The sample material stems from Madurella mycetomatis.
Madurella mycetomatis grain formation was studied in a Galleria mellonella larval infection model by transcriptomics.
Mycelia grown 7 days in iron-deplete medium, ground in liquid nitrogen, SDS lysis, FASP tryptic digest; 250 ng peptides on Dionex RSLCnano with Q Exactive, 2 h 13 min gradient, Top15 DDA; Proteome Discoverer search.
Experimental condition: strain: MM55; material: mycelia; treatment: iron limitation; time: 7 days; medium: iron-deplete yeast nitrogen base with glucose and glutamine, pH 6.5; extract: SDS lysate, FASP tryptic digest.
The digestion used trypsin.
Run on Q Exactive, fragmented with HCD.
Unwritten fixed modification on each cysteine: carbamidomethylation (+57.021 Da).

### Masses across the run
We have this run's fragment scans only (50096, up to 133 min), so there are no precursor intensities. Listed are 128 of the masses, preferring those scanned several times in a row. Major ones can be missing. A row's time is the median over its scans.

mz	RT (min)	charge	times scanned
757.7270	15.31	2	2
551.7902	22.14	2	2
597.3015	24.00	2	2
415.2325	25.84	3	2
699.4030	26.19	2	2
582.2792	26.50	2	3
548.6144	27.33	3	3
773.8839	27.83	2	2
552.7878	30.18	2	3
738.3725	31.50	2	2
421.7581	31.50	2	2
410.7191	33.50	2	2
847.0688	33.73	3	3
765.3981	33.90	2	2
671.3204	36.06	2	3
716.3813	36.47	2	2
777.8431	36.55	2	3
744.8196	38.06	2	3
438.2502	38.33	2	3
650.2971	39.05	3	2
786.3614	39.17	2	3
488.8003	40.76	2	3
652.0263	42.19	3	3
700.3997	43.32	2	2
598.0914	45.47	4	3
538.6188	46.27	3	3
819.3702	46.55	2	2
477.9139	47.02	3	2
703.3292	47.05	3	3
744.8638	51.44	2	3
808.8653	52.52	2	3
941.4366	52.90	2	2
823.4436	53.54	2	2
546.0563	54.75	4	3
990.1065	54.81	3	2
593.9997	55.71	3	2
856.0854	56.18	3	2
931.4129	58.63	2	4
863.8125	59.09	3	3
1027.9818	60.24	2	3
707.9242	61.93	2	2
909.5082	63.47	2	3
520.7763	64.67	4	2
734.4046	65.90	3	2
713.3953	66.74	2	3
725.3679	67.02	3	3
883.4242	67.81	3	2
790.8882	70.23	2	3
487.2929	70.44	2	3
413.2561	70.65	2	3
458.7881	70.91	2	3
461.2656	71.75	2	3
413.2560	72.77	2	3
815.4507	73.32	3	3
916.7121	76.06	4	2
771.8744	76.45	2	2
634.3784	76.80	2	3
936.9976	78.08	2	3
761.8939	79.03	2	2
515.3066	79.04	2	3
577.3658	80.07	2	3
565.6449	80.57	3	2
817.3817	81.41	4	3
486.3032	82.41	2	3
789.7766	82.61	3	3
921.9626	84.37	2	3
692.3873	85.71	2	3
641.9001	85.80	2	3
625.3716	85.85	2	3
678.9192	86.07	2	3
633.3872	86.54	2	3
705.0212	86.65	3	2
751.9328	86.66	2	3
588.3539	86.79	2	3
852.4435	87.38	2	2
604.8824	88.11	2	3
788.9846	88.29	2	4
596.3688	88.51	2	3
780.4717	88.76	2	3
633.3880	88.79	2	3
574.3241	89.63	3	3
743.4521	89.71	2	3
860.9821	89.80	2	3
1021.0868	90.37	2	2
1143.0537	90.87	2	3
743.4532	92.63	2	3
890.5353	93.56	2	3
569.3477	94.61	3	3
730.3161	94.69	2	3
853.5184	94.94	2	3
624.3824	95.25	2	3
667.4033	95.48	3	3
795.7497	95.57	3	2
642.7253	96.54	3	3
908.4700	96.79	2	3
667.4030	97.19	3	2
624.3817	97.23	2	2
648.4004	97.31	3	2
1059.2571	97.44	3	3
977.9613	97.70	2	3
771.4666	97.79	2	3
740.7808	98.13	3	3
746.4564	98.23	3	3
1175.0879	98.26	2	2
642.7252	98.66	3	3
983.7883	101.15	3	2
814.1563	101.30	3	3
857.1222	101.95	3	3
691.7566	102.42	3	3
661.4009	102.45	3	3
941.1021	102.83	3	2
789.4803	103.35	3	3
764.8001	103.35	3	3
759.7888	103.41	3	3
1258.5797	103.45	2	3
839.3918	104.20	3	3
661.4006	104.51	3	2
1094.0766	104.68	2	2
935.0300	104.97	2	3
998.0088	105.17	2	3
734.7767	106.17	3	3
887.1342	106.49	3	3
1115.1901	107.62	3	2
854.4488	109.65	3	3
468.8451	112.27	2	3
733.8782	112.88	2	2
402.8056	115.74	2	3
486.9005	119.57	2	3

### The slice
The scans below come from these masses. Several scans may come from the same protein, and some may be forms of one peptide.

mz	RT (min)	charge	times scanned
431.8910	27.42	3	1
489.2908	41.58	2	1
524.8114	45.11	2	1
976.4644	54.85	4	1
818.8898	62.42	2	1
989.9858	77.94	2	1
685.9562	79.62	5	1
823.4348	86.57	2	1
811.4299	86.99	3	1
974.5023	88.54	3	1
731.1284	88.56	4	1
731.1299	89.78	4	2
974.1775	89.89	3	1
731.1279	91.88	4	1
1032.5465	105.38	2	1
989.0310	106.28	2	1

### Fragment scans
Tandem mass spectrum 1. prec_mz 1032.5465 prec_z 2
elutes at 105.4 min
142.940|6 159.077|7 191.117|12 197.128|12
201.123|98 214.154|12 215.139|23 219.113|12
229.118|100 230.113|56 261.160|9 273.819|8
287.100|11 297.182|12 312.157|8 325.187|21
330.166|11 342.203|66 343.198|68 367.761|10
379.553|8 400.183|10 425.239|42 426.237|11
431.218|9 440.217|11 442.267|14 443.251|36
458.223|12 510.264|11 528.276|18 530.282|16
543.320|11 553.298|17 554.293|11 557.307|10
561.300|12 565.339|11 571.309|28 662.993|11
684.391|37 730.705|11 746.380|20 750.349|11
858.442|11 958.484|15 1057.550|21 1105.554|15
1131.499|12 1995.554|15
Best match: DIITQIVTSEINGDKIFAS (prob. 0.90)
Protein: Large ribosomal subunit protein uL18 C-terminal eukaryotes domain-containing protein (MMYC01_200310, A0A175WE75)
Identified fragments: y5 at 565.339; b2 at 229.118; b3 at 342.203; b4 at 443.251; b5 at 571.309; b6 at 684.391; y2-H2O at 159.077; b4-H2O at 425.239; b5-H2O at 553.298; a2 at 201.123; internal FA-CO at 191.117; internal IT-H2O at 197.128; internal IT at 215.139; internal FA at 219.113; internal TQ at 230.113; internal IF at 261.160; internal NGD at 287.100; internal SEI-H2O at 312.157; internal ITQ-H2O at 325.187; internal SEI at 330.166; internal ITQ at 343.198; internal INGD at 400.183; internal TSEI at 431.218; internal TQIV at 442.267

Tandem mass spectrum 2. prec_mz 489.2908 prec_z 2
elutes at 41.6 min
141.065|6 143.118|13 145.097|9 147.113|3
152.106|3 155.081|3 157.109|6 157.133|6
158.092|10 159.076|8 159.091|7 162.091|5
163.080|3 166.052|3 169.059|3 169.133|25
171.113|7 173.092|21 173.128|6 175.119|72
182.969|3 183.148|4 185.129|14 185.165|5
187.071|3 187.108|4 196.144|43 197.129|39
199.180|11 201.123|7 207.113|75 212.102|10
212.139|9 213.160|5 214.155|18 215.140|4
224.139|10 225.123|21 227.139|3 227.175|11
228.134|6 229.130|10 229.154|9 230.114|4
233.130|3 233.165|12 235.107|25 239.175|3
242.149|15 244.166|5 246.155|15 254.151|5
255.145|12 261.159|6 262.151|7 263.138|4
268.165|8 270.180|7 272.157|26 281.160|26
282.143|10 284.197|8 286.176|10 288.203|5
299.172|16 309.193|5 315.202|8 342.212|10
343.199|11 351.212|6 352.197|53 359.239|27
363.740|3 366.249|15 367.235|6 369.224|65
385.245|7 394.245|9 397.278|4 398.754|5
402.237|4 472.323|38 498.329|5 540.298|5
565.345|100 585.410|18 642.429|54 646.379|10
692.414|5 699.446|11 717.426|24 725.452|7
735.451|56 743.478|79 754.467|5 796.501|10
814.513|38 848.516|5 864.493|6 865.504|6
Best match: YATGLLLAR (prob. 0.99)
Protein: Large ribosomal subunit protein uL18 C-terminal eukaryotes domain-containing protein (MMYC01_200310, A0A175WE75)
Identified fragments: y1 at 175.119; y2 at 246.155; y3 at 359.239; y4 at 472.323; y5 at 585.410; y6 at 642.429; y7 at 743.478; y8 at 814.513; b2 at 235.107; y1-H2O at 157.109; y1-NH3 at 158.092; y2-NH3 at 229.130; y3-NH3 at 342.212; y8-H2O at 796.501; y8-H2O++ at 398.754; a2 at 207.113; internal ATG-H2O at 212.102; internal ATG at 230.114; internal TGL-H2O at 254.151; internal TGL at 272.157; internal GLL at 284.197; internal ATGL at 343.199; internal TGLL at 385.245; internal GLLL at 397.278

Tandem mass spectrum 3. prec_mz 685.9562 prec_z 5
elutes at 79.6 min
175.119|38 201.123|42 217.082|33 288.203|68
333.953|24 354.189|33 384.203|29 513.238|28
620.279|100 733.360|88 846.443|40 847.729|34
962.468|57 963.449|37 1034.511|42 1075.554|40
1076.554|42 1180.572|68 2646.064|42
Best match: FSNRDIITQIVTSEINGDKIFASAYSHELR selected as M+1 (prob. 0.85)
Protein: Large ribosomal subunit protein uL18 C-terminal eukaryotes domain-containing protein (MMYC01_200310, A0A175WE75)
Identified fragments: y1 at 175.119; y2 at 288.203; y8 at 962.468; y10 at 1180.572; b5 at 620.279; b6 at 733.360; b7 at 846.443; b9 at 1075.554; internal VT at 201.123; internal SE at 217.082; b9 iso1 at 1076.554

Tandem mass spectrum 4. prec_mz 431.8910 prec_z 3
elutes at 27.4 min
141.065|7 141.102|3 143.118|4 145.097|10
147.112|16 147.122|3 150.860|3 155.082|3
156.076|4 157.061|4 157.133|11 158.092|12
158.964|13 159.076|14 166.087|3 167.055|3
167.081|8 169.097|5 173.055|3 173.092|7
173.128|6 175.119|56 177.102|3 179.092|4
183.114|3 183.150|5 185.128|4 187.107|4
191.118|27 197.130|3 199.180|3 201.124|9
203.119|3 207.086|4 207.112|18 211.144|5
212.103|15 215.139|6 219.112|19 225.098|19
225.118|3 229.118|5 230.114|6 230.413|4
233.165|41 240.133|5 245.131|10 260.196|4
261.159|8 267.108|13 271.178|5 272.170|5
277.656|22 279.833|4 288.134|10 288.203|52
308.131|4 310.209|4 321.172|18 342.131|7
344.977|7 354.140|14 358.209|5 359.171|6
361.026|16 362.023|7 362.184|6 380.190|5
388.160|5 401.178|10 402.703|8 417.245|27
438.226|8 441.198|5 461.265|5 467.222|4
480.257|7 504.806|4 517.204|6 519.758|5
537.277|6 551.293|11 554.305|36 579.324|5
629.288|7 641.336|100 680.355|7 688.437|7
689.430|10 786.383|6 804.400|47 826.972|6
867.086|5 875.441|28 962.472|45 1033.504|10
Best match: IFASAYSHELR (prob. 0.99)
Protein: Large ribosomal subunit protein uL18 C-terminal eukaryotes domain-containing protein (MMYC01_200310, A0A175WE75)
Identified fragments: y1 at 175.119; y2 at 288.203; y3 at 417.245; y4 at 554.305; y4++ at 277.656; y5 at 641.336; y5++ at 321.172; y6 at 804.400; y6++ at 402.703; y7 at 875.441; y7++ at 438.226; y8 at 962.472; y9 at 1033.504; b2 at 261.159; y1-NH3 at 158.092; y2-NH3 at 271.178; y4-NH3 at 537.277; y6-H2O at 786.383; a2 at 233.165; internal AS-H2O at 141.065; internal AS at 159.076; internal FA-CO at 191.118; internal SH-H2O at 207.086; internal ASA-H2O at 212.103; internal FA at 219.112; internal SH at 225.098; internal ASA at 230.114; internal HE at 267.108; internal SHE at 354.140; internal HEL-H2O at 362.184; internal HEL at 380.190; internal YSH at 388.160; internal SHEL at 467.222; internal YSHE at 517.204

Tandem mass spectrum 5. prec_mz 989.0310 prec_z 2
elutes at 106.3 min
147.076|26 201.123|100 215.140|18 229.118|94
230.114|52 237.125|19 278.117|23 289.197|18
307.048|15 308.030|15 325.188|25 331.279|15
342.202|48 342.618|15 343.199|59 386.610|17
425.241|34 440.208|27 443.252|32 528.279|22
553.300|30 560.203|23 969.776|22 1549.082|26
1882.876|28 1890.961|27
Relative to scan 1, this peptide measures about 87.03 Da lighter. Shared peaks include scan 1's b2, b3 and b4.
Best match: DIITQIVTSEINGDKIFA (prob. 0.60)
Protein: Large ribosomal subunit protein uL18 C-terminal eukaryotes domain-containing protein (MMYC01_200310, A0A175WE75), if the peptide is right
Identified fragments: y2 at 237.125; b2 at 229.118; b3 at 342.202; b4 at 443.252; b4-H2O at 425.241; b5-H2O at 553.300; a2 at 201.123; internal IT at 215.140; internal TQ at 230.114; internal ITQ-H2O at 325.188; internal ITQ at 343.199

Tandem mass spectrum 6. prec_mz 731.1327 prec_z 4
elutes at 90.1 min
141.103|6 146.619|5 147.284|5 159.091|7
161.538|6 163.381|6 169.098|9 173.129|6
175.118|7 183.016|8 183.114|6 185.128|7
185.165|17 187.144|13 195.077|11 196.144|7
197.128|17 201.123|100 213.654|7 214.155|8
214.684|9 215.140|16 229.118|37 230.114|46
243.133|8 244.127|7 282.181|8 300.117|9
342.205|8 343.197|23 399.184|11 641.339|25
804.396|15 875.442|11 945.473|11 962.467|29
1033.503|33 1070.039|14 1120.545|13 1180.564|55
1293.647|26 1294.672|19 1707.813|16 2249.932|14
Best match: DIITQIVTSEINGDKIFASAYSHELR selected as M+1 (prob. 0.90)
Protein: Large ribosomal subunit protein uL18 C-terminal eukaryotes domain-containing protein (MMYC01_200310, A0A175WE75)
Identified fragments: y1 at 175.118; y5 at 641.339; y6 at 804.396; y7 at 875.442; y8 at 962.467; y9 at 1033.503; y10 at 1180.564; y11 at 1293.647; y15 at 1707.813; b2 at 229.118; b3 at 342.205; a2 at 201.123; internal IT-CO at 187.144; internal IT-H2O at 197.128; internal IT at 215.140; internal TQ at 230.114; internal EI at 243.133; internal DK at 244.127; internal ITQ at 343.197

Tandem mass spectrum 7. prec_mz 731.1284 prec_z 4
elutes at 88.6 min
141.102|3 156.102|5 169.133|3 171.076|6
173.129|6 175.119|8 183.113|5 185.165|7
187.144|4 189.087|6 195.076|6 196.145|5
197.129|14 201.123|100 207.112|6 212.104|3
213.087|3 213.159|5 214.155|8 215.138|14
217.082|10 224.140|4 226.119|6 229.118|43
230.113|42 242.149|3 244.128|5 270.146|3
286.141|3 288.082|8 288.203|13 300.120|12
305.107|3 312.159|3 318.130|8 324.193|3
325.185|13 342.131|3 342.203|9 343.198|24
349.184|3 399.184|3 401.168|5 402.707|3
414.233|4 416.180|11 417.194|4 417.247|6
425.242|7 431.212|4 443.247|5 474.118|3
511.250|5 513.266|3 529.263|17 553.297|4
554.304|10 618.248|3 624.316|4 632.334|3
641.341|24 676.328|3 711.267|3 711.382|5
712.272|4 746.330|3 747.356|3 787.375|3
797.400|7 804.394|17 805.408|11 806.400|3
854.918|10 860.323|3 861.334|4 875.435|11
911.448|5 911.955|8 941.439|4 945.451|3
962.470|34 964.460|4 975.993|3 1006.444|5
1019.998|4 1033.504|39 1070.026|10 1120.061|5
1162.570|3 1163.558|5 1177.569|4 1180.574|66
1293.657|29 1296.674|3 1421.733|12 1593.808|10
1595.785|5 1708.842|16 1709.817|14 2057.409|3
Against scan 1, the neutral mass is about 857.41 Da heavier. The peaks in common include scan 1's b2, b3 and b4.
Best match: DIITQIVTSEIN(deam)GDKIFASAYSHELR (prob. 0.99)
Protein: Large ribosomal subunit protein uL18 C-terminal eukaryotes domain-containing protein (MMYC01_200310, A0A175WE75)
Identified fragments: y1 at 175.119; y2 at 288.203; y3 at 417.247; y4 at 554.304; y5 at 641.341; y6 at 804.394; y6++ at 402.707; y7 at 875.435; y8 at 962.470; y9 at 1033.504; y10 at 1180.574; y11 at 1293.657; y12 at 1421.733; y12++ at 711.382; y14 at 1593.808; y14++ at 797.400; y15 at 1708.842; y15++ at 854.918; y16++ at 911.448; y17++ at 975.993; y19++ at 1070.026; b2 at 229.118; b3 at 342.203; b4 at 443.247; y5-NH3 at 624.316; y6-NH3 at 787.375; y8-NH3 at 945.451; y10-H2O at 1162.570; y10-NH3 at 1163.558; b3-H2O at 324.193; b4-H2O at 425.242; b5-H2O at 553.297; b15-NH3++ at 806.400; a2 at 201.123; internal TS-H2O at 171.076; internal IV-CO at 185.165; internal IT-CO at 187.144; internal TS at 189.087; internal IT-H2O at 197.129; internal TQ-H2O at 212.104; internal IV at 213.159; internal QI-CO at 214.155; internal IT at 215.138; internal SE at 217.082; internal TQ at 230.113; internal QI at 242.149; internal DK at 244.128; internal IN(deam)G at 286.141; internal N(deam)GD at 288.082; internal TSE-H2O at 300.120; internal TSE at 318.130; internal ITQ-H2O at 325.185; internal ITQ at 343.198; internal IN(deam)GD at 401.168; internal GDKI at 414.233; internal N(deam)GDK at 416.180; internal TSEI at 431.212; y16++ iso1 at 911.955

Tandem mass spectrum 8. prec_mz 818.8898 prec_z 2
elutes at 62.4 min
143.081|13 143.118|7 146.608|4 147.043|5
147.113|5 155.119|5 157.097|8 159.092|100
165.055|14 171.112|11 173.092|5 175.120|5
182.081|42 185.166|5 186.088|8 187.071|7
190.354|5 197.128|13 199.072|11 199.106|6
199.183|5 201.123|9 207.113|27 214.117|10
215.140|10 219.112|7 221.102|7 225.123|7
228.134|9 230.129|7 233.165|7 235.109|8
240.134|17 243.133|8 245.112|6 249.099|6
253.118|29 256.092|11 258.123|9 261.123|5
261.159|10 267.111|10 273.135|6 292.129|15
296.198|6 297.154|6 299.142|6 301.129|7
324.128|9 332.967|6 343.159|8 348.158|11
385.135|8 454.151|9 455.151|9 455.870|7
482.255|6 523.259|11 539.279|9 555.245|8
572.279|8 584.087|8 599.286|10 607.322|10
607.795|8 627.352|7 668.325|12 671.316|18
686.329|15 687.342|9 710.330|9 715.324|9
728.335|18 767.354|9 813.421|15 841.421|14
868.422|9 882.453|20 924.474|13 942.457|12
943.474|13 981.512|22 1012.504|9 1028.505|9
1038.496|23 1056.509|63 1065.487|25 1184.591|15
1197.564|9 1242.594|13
Best match: AYGIEHGLTNWAAAY (prob. 0.99)
Protein: Large ribosomal subunit protein uL18 C-terminal eukaryotes domain-containing protein (MMYC01_200310, A0A175WE75)
Identified fragments: y1 at 182.081; y2 at 253.118; b2 at 235.109; b3 at 292.129; b6 at 671.316; b7 at 728.335; b8 at 841.421; b9 at 942.457; b10 at 1056.509; b11 at 1242.594; b7-H2O at 710.330; b10-H2O at 1038.496; a2 at 207.113; a8 at 813.421; internal AAA at 214.117; internal EHG at 324.128; immonium W at 159.092

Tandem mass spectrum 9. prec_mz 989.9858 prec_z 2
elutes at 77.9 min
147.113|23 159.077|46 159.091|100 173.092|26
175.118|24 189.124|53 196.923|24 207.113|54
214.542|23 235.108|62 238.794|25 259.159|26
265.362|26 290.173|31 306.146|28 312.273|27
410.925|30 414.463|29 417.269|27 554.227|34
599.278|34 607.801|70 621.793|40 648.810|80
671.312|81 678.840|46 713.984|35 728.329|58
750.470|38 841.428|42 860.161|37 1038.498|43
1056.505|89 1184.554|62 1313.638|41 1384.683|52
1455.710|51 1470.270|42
Compared with scan 8, the neutral mass is about 342.19 Da heavier. Recurring here: that scan's b2, b6, b7, b8 and b10.
Best match: AYGIEHGLTNWAAAYATGL (prob. 0.99)
Protein: Large ribosomal subunit protein uL18 C-terminal eukaryotes domain-containing protein (MMYC01_200310, A0A175WE75)
Identified fragments: y2 at 189.124; y3 at 290.173; b2 at 235.108; b6 at 671.312; b7 at 728.329; b8 at 841.428; b10 at 1056.505; b11++ at 621.793; b12 at 1313.638; b13 at 1384.683; b14 at 1455.710; b10-H2O at 1038.498; b12-NH3++ at 648.810; a2 at 207.113; internal TG at 159.077; internal AT at 173.092; internal AAY at 306.146; immonium W at 159.091

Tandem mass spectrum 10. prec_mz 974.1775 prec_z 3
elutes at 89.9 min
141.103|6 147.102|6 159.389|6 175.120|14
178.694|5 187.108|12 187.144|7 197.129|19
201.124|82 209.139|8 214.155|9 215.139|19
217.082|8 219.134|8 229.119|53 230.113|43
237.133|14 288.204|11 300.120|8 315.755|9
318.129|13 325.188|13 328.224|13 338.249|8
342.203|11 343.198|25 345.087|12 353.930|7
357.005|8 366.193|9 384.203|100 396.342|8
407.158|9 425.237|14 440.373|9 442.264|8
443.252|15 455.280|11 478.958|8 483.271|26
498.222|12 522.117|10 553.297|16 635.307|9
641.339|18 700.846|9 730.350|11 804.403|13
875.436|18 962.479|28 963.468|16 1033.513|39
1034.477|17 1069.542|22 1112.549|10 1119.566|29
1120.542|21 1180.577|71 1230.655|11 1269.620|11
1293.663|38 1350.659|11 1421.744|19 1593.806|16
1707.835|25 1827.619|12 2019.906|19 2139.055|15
Compared with scan 7, the neutral mass is about 0.97 Da lighter. Recurring here: scan 7's y5, y6, y7, y8, y9, y10, y11 and y14. Moved by the same mass, divided by the ion's charge: scan 7's y19++ to 1069.542.
Best match: DIITQIVTSEINGDKIFASAYSHELR (prob. 0.99)
Protein: Large ribosomal subunit protein uL18 C-terminal eukaryotes domain-containing protein (MMYC01_200310, A0A175WE75)
Identified fragments: y1 at 175.120; y2 at 288.204; y5 at 641.339; y6 at 804.403; y7 at 875.436; y8 at 962.479; y9 at 1033.513; y10 at 1180.577; y11 at 1293.663; y14 at 1593.806; y19++ at 1069.542; b2 at 229.119; b3 at 342.203; b4 at 443.252; b4-H2O at 425.237; b5-H2O at 553.297; a2 at 201.124; internal IT-CO at 187.144; internal IT-H2O at 197.129; internal IT at 215.139; internal SE at 217.082; internal TQ at 230.113; internal TSE-H2O at 300.120; internal TSE at 318.129; internal ITQ-H2O at 325.188; internal IIT at 328.224; internal ITQ at 343.198

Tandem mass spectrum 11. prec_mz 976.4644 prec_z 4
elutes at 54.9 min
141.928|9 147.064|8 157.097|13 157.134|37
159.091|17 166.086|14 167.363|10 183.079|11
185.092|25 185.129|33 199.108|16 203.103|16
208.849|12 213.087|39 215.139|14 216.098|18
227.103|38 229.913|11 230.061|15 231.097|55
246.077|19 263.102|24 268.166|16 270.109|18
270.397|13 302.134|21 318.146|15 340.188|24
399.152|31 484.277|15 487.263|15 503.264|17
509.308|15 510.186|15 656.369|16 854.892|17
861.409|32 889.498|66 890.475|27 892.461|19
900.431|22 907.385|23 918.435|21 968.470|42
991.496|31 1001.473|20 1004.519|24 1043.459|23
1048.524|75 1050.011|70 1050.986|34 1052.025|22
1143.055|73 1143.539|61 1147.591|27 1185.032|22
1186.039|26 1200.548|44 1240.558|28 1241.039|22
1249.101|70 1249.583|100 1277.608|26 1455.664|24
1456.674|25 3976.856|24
Best match: KLGLDESFTGVEEPDGEYTLTEAAETDDGERRPFK selected as M+1 (prob. 0.90)
Protein: Large ribosomal subunit protein uL18 C-terminal eukaryotes domain-containing protein (MMYC01_200310, A0A175WE75)
Identified fragments: y7 at 889.498; y8 at 1004.519; y15++ at 861.409; y17++ at 968.470; y18++ at 1050.011; y20++ at 1143.055; y21++ at 1200.548; y22++ at 1249.101; b6 at 656.369; b8 at 890.475; b9 at 991.496; b10 at 1048.524; b11 at 1147.591; y22-NH3++ at 1240.558; b5-H2O at 509.308; b9-H2O++ at 487.263; internal PDG at 270.109; internal TEA at 302.134; internal EPDG at 399.152

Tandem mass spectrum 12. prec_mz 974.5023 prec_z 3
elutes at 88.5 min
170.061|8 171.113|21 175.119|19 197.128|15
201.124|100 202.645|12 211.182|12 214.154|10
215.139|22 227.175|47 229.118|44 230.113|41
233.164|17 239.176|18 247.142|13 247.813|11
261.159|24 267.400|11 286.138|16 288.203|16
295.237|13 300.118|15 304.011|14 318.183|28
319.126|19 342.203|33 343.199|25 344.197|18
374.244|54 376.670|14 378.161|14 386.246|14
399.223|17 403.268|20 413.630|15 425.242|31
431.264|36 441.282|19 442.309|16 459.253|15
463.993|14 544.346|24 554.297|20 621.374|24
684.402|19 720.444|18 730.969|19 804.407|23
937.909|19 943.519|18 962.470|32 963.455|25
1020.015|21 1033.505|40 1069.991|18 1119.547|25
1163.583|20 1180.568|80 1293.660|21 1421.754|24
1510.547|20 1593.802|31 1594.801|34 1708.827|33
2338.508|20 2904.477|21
Same neutral mass as scan 7, in a different charge state and at about the same time. Shared peaks include scan 7's y6, y8, y9, y10, y11, y12, y14 and y15.
Best match: DIITQIVTSEIN(deam)GDKIFASAYSHELR (prob. 0.90)
Protein: Large ribosomal subunit protein uL18 C-terminal eukaryotes domain-containing protein (MMYC01_200310, A0A175WE75)
Identified fragments: y1 at 175.119; y2 at 288.203; y6 at 804.407; y8 at 962.470; y9 at 1033.505; y10 at 1180.568; y11 at 1293.660; y12 at 1421.754; y14 at 1593.802; y15 at 1708.827; y20++ at 1119.547; b2 at 229.118; b3 at 342.203; b4-H2O at 425.242; a2 at 201.124; internal ASA at 230.113; internal IN(deam)G at 286.138; internal ITQ at 343.199; y14 iso1 at 1594.801

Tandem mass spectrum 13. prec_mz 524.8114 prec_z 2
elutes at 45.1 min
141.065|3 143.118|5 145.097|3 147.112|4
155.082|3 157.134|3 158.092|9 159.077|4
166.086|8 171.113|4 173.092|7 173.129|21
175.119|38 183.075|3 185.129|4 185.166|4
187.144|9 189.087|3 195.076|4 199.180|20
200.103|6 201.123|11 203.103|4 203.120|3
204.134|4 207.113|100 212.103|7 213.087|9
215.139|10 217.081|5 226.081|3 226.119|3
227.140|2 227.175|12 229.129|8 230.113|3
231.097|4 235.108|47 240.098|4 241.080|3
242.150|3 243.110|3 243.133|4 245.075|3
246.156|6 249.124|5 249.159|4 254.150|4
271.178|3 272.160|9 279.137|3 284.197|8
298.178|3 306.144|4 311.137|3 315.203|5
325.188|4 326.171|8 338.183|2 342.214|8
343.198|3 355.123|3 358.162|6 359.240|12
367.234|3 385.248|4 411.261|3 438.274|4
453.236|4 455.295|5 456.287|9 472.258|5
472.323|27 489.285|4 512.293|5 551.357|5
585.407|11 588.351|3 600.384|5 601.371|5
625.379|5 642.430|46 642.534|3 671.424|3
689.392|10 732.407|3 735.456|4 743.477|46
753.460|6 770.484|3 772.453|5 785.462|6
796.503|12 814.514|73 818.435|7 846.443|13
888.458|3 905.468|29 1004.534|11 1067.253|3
Relative to scan 2, the neutral mass is about 71.04 Da heavier. Recurring here: scan 2's y1, y2, y3, y4, y5, y6, y7 and y8. Moved by the same mass: scan 2's b2 to 306.144 (b3 here).
Best match: AYATGLLLAR (prob. 0.99)
Protein: Large ribosomal subunit protein uL18 C-terminal eukaryotes domain-containing protein (MMYC01_200310, A0A175WE75)
Identified fragments: y1 at 175.119; y2 at 246.156; y3 at 359.240; y4 at 472.323; y5 at 585.407; y6 at 642.430; y7 at 743.477; y8 at 814.514; b2 at 235.108; b3 at 306.144; y1-NH3 at 158.092; y2-NH3 at 229.129; y3-NH3 at 342.214; y4-NH3 at 455.295; y8-H2O at 796.503; b8-H2O at 785.462; a2 at 207.113; internal TG-H2O at 141.065; internal GL-CO at 143.118; internal AT-CO at 145.097; internal AT-H2O at 155.082; internal LA-CO at 157.134; internal TG at 159.077; internal GL at 171.113; internal AT at 173.092; internal LA at 185.129; internal LL-CO at 199.180; internal ATG-H2O at 212.103; internal LL at 227.175; internal ATG at 230.113; internal TGL-H2O at 254.150; internal TGL at 272.160; internal GLL at 284.197; internal ATGL at 343.198

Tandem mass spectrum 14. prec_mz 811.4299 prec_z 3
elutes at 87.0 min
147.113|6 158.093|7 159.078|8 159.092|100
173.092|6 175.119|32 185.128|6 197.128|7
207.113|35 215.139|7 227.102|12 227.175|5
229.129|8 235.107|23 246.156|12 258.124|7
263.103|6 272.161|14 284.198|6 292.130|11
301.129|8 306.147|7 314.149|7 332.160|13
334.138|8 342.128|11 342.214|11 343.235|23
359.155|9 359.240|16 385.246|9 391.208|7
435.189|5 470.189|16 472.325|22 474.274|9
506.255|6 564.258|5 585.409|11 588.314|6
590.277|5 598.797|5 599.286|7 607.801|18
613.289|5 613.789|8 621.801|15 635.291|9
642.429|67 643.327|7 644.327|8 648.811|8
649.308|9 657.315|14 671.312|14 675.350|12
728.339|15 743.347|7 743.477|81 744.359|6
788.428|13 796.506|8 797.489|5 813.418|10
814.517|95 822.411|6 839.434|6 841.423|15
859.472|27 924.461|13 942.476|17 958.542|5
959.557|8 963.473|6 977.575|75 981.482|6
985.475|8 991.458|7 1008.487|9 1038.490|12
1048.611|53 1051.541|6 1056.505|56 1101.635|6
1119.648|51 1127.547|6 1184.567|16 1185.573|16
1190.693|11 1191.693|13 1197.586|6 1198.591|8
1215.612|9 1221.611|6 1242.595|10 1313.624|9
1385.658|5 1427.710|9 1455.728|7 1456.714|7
Compared with scan 9, this peptide measures about 453.31 Da heavier. The peaks in common include scan 9's b2, b6, b7, b8, b10, b11++, b12 and b14. Shifted by that mass: that scan's y2 to 642.429 (y6 here), y3 to 743.477 (y7 here).
Best match: AYGIEHGLTNWAAAYATGLLLAR (prob. 0.99)
Protein: Large ribosomal subunit protein uL18 C-terminal eukaryotes domain-containing protein (MMYC01_200310, A0A175WE75)
Identified fragments: y1 at 175.119; y2 at 246.156; y3 at 359.240; y4 at 472.325; y5 at 585.409; y6 at 642.429; y7 at 743.477; y8 at 814.517; y9 at 977.575; y10 at 1048.611; y11 at 1119.648; y12 at 1190.693; b2 at 235.107; b3 at 292.130; b6 at 671.312; b7 at 728.339; b8 at 841.423; b9 at 942.476; b10 at 1056.505; b11 at 1242.595; b11++ at 621.801; b12 at 1313.624; b12++ at 657.315; b14 at 1455.728; y1-NH3 at 158.093; y2-NH3 at 229.129; y3-NH3 at 342.214; y8-H2O at 796.506; y8-NH3 at 797.489; y9-H2O at 959.557; y11-H2O at 1101.635; b9-H2O at 924.461; b10-H2O at 1038.490; b11-NH3++ at 613.289; b12-NH3++ at 648.811; a2 at 207.113; a14 at 1427.710; internal TG at 159.078; internal LA at 185.128; internal LT-H2O at 197.128; internal LT at 215.139; internal LL at 227.175; internal WA at 258.124; internal GLT at 272.161; internal GLL at 284.198; internal NW at 301.129; internal AAY at 306.147; internal TGLL at 385.246; immonium W at 159.092; b11-NH3++ iso1 at 613.789; b12-NH3++ iso1 at 649.308; y12 iso1 at 1191.693
Probable co-eluting peptide: ATFDFAIEIPEDQVALSNMPVK, charge 3, m/z 812.40; its peaks: y1 at 147.113; b2 at 173.092; y3 at 343.235; b4 at 435.189; y4 at 474.274; y5 at 588.314; y6 at 675.350; y7 at 788.428; y8 at 859.472; y9 at 958.542

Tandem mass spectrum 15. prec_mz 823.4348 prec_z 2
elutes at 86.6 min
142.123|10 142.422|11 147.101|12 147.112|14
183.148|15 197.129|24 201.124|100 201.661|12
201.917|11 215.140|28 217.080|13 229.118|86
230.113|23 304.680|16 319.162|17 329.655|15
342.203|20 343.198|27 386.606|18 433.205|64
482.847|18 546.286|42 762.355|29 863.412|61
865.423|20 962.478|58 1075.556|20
Against scan 1, the neutral mass is about 418.22 Da lighter. The peaks in common include scan 1's b2 and b3. Moved by the same mass: that scan's y5 to 147.112 (y1 here).
Best match: DIITQIVTSEINGDK (prob. 0.99)
Protein: Large ribosomal subunit protein uL18 C-terminal eukaryotes domain-containing protein (MMYC01_200310, A0A175WE75)
Identified fragments: y1 at 147.112; y3 at 319.162; y4 at 433.205; y5 at 546.286; y7 at 762.355; y8 at 863.412; y9 at 962.478; y10 at 1075.556; b2 at 229.118; b3 at 342.203; a2 at 201.124; internal IT-H2O at 197.129; internal IT at 215.140; internal SE at 217.080; internal TQ at 230.113; internal ITQ at 343.198

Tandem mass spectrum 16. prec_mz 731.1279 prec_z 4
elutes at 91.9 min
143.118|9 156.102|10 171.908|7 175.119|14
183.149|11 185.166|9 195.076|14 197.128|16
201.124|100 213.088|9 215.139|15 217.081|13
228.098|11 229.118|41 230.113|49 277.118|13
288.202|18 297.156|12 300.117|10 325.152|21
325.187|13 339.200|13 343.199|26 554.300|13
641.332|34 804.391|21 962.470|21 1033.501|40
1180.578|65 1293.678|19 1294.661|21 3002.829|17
Same precursor as scan 7, but 3 min later. Recurring here: scan 7's y2, y4, y5, y6, y8, y9, y10 and y11.
Best match: DIITQIVTSEIN(deam)GDKIFASAYSHELR (prob. 0.85) or DIITQ(deam)IVTSEINGDKIFASAYSHELR (prob. 0.05)
Protein: Large ribosomal subunit protein uL18 C-terminal eukaryotes domain-containing protein (MMYC01_200310, A0A175WE75)
Identified fragments (best match): y1 at 175.119; y2 at 288.202; y4 at 554.300; y5 at 641.332; y6 at 804.391; y8 at 962.470; y9 at 1033.501; y10 at 1180.578; y11 at 1293.678; b2 at 229.118; a2 at 201.124; internal IT-H2O at 197.128; internal IT at 215.139; internal SE at 217.081; internal TQ at 230.113; internal ITQ-H2O at 325.187; internal ITQ at 343.199

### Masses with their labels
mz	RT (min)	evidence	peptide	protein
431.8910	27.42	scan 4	IFASAYSHELR	Large ribosomal subunit protein uL18 C-terminal eukaryotes domain-containing protein (A0A175WE75)
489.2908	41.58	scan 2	YATGLLLAR	Large ribosomal subunit protein uL18 C-terminal eukaryotes domain-containing protein (A0A175WE75)
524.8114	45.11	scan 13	AYATGLLLAR	Large ribosomal subunit protein uL18 C-terminal eukaryotes domain-containing protein (A0A175WE75)
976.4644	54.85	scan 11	KLGLDESFTGVEEPDGEYTLTEAAETDDGERRPFK selected as M+1	Large ribosomal subunit protein uL18 C-terminal eukaryotes domain-containing protein (A0A175WE75)
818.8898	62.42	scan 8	AYGIEHGLTNWAAAY	Large ribosomal subunit protein uL18 C-terminal eukaryotes domain-containing protein (A0A175WE75)
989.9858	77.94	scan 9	AYGIEHGLTNWAAAYATGL	Large ribosomal subunit protein uL18 C-terminal eukaryotes domain-containing protein (A0A175WE75)
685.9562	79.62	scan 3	FSNRDIITQIVTSEINGDKIFASAYSHELR selected as M+1	Large ribosomal subunit protein uL18 C-terminal eukaryotes domain-containing protein (A0A175WE75)
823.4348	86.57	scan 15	DIITQIVTSEINGDK	Large ribosomal subunit protein uL18 C-terminal eukaryotes domain-containing protein (A0A175WE75)
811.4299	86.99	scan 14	AYGIEHGLTNWAAAYATGLLLAR	Large ribosomal subunit protein uL18 C-terminal eukaryotes domain-containing protein (A0A175WE75)
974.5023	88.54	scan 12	DIITQIVTSEIN(deam)GDKIFASAYSHELR	Large ribosomal subunit protein uL18 C-terminal eukaryotes domain-containing protein (A0A175WE75)
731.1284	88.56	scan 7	DIITQIVTSEIN(deam)GDKIFASAYSHELR	Large ribosomal subunit protein uL18 C-terminal eukaryotes domain-containing protein (A0A175WE75)
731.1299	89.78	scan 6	DIITQIVTSEINGDKIFASAYSHELR selected as M+1	Large ribosomal subunit protein uL18 C-terminal eukaryotes domain-containing protein (A0A175WE75)
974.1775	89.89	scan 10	DIITQIVTSEINGDKIFASAYSHELR	Large ribosomal subunit protein uL18 C-terminal eukaryotes domain-containing protein (A0A175WE75)
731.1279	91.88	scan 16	DIITQIVTSEIN(deam)GDKIFASAYSHELR	Large ribosomal subunit protein uL18 C-terminal eukaryotes domain-containing protein (A0A175WE75)
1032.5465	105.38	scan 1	DIITQIVTSEINGDKIFAS	Large ribosomal subunit protein uL18 C-terminal eukaryotes domain-containing protein (A0A175WE75)
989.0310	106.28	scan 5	DIITQIVTSEINGDKIFA (uncertain)	Large ribosomal subunit protein uL18 C-terminal eukaryotes domain-containing protein (A0A175WE75), if the peptide is right

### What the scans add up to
- Scans 1, 2, 3, 4, 6, 7, 8, 9, 10, 11, 12, 13, 14, 15 and 16: 11 peptides of Large ribosomal subunit protein uL18 C-terminal eukaryotes domain-containing protein (MMYC01_200310, A0A175WE75). These scans cover residues 55-107 and 112-146 of its 301 residues. Scan 5 may belong here too.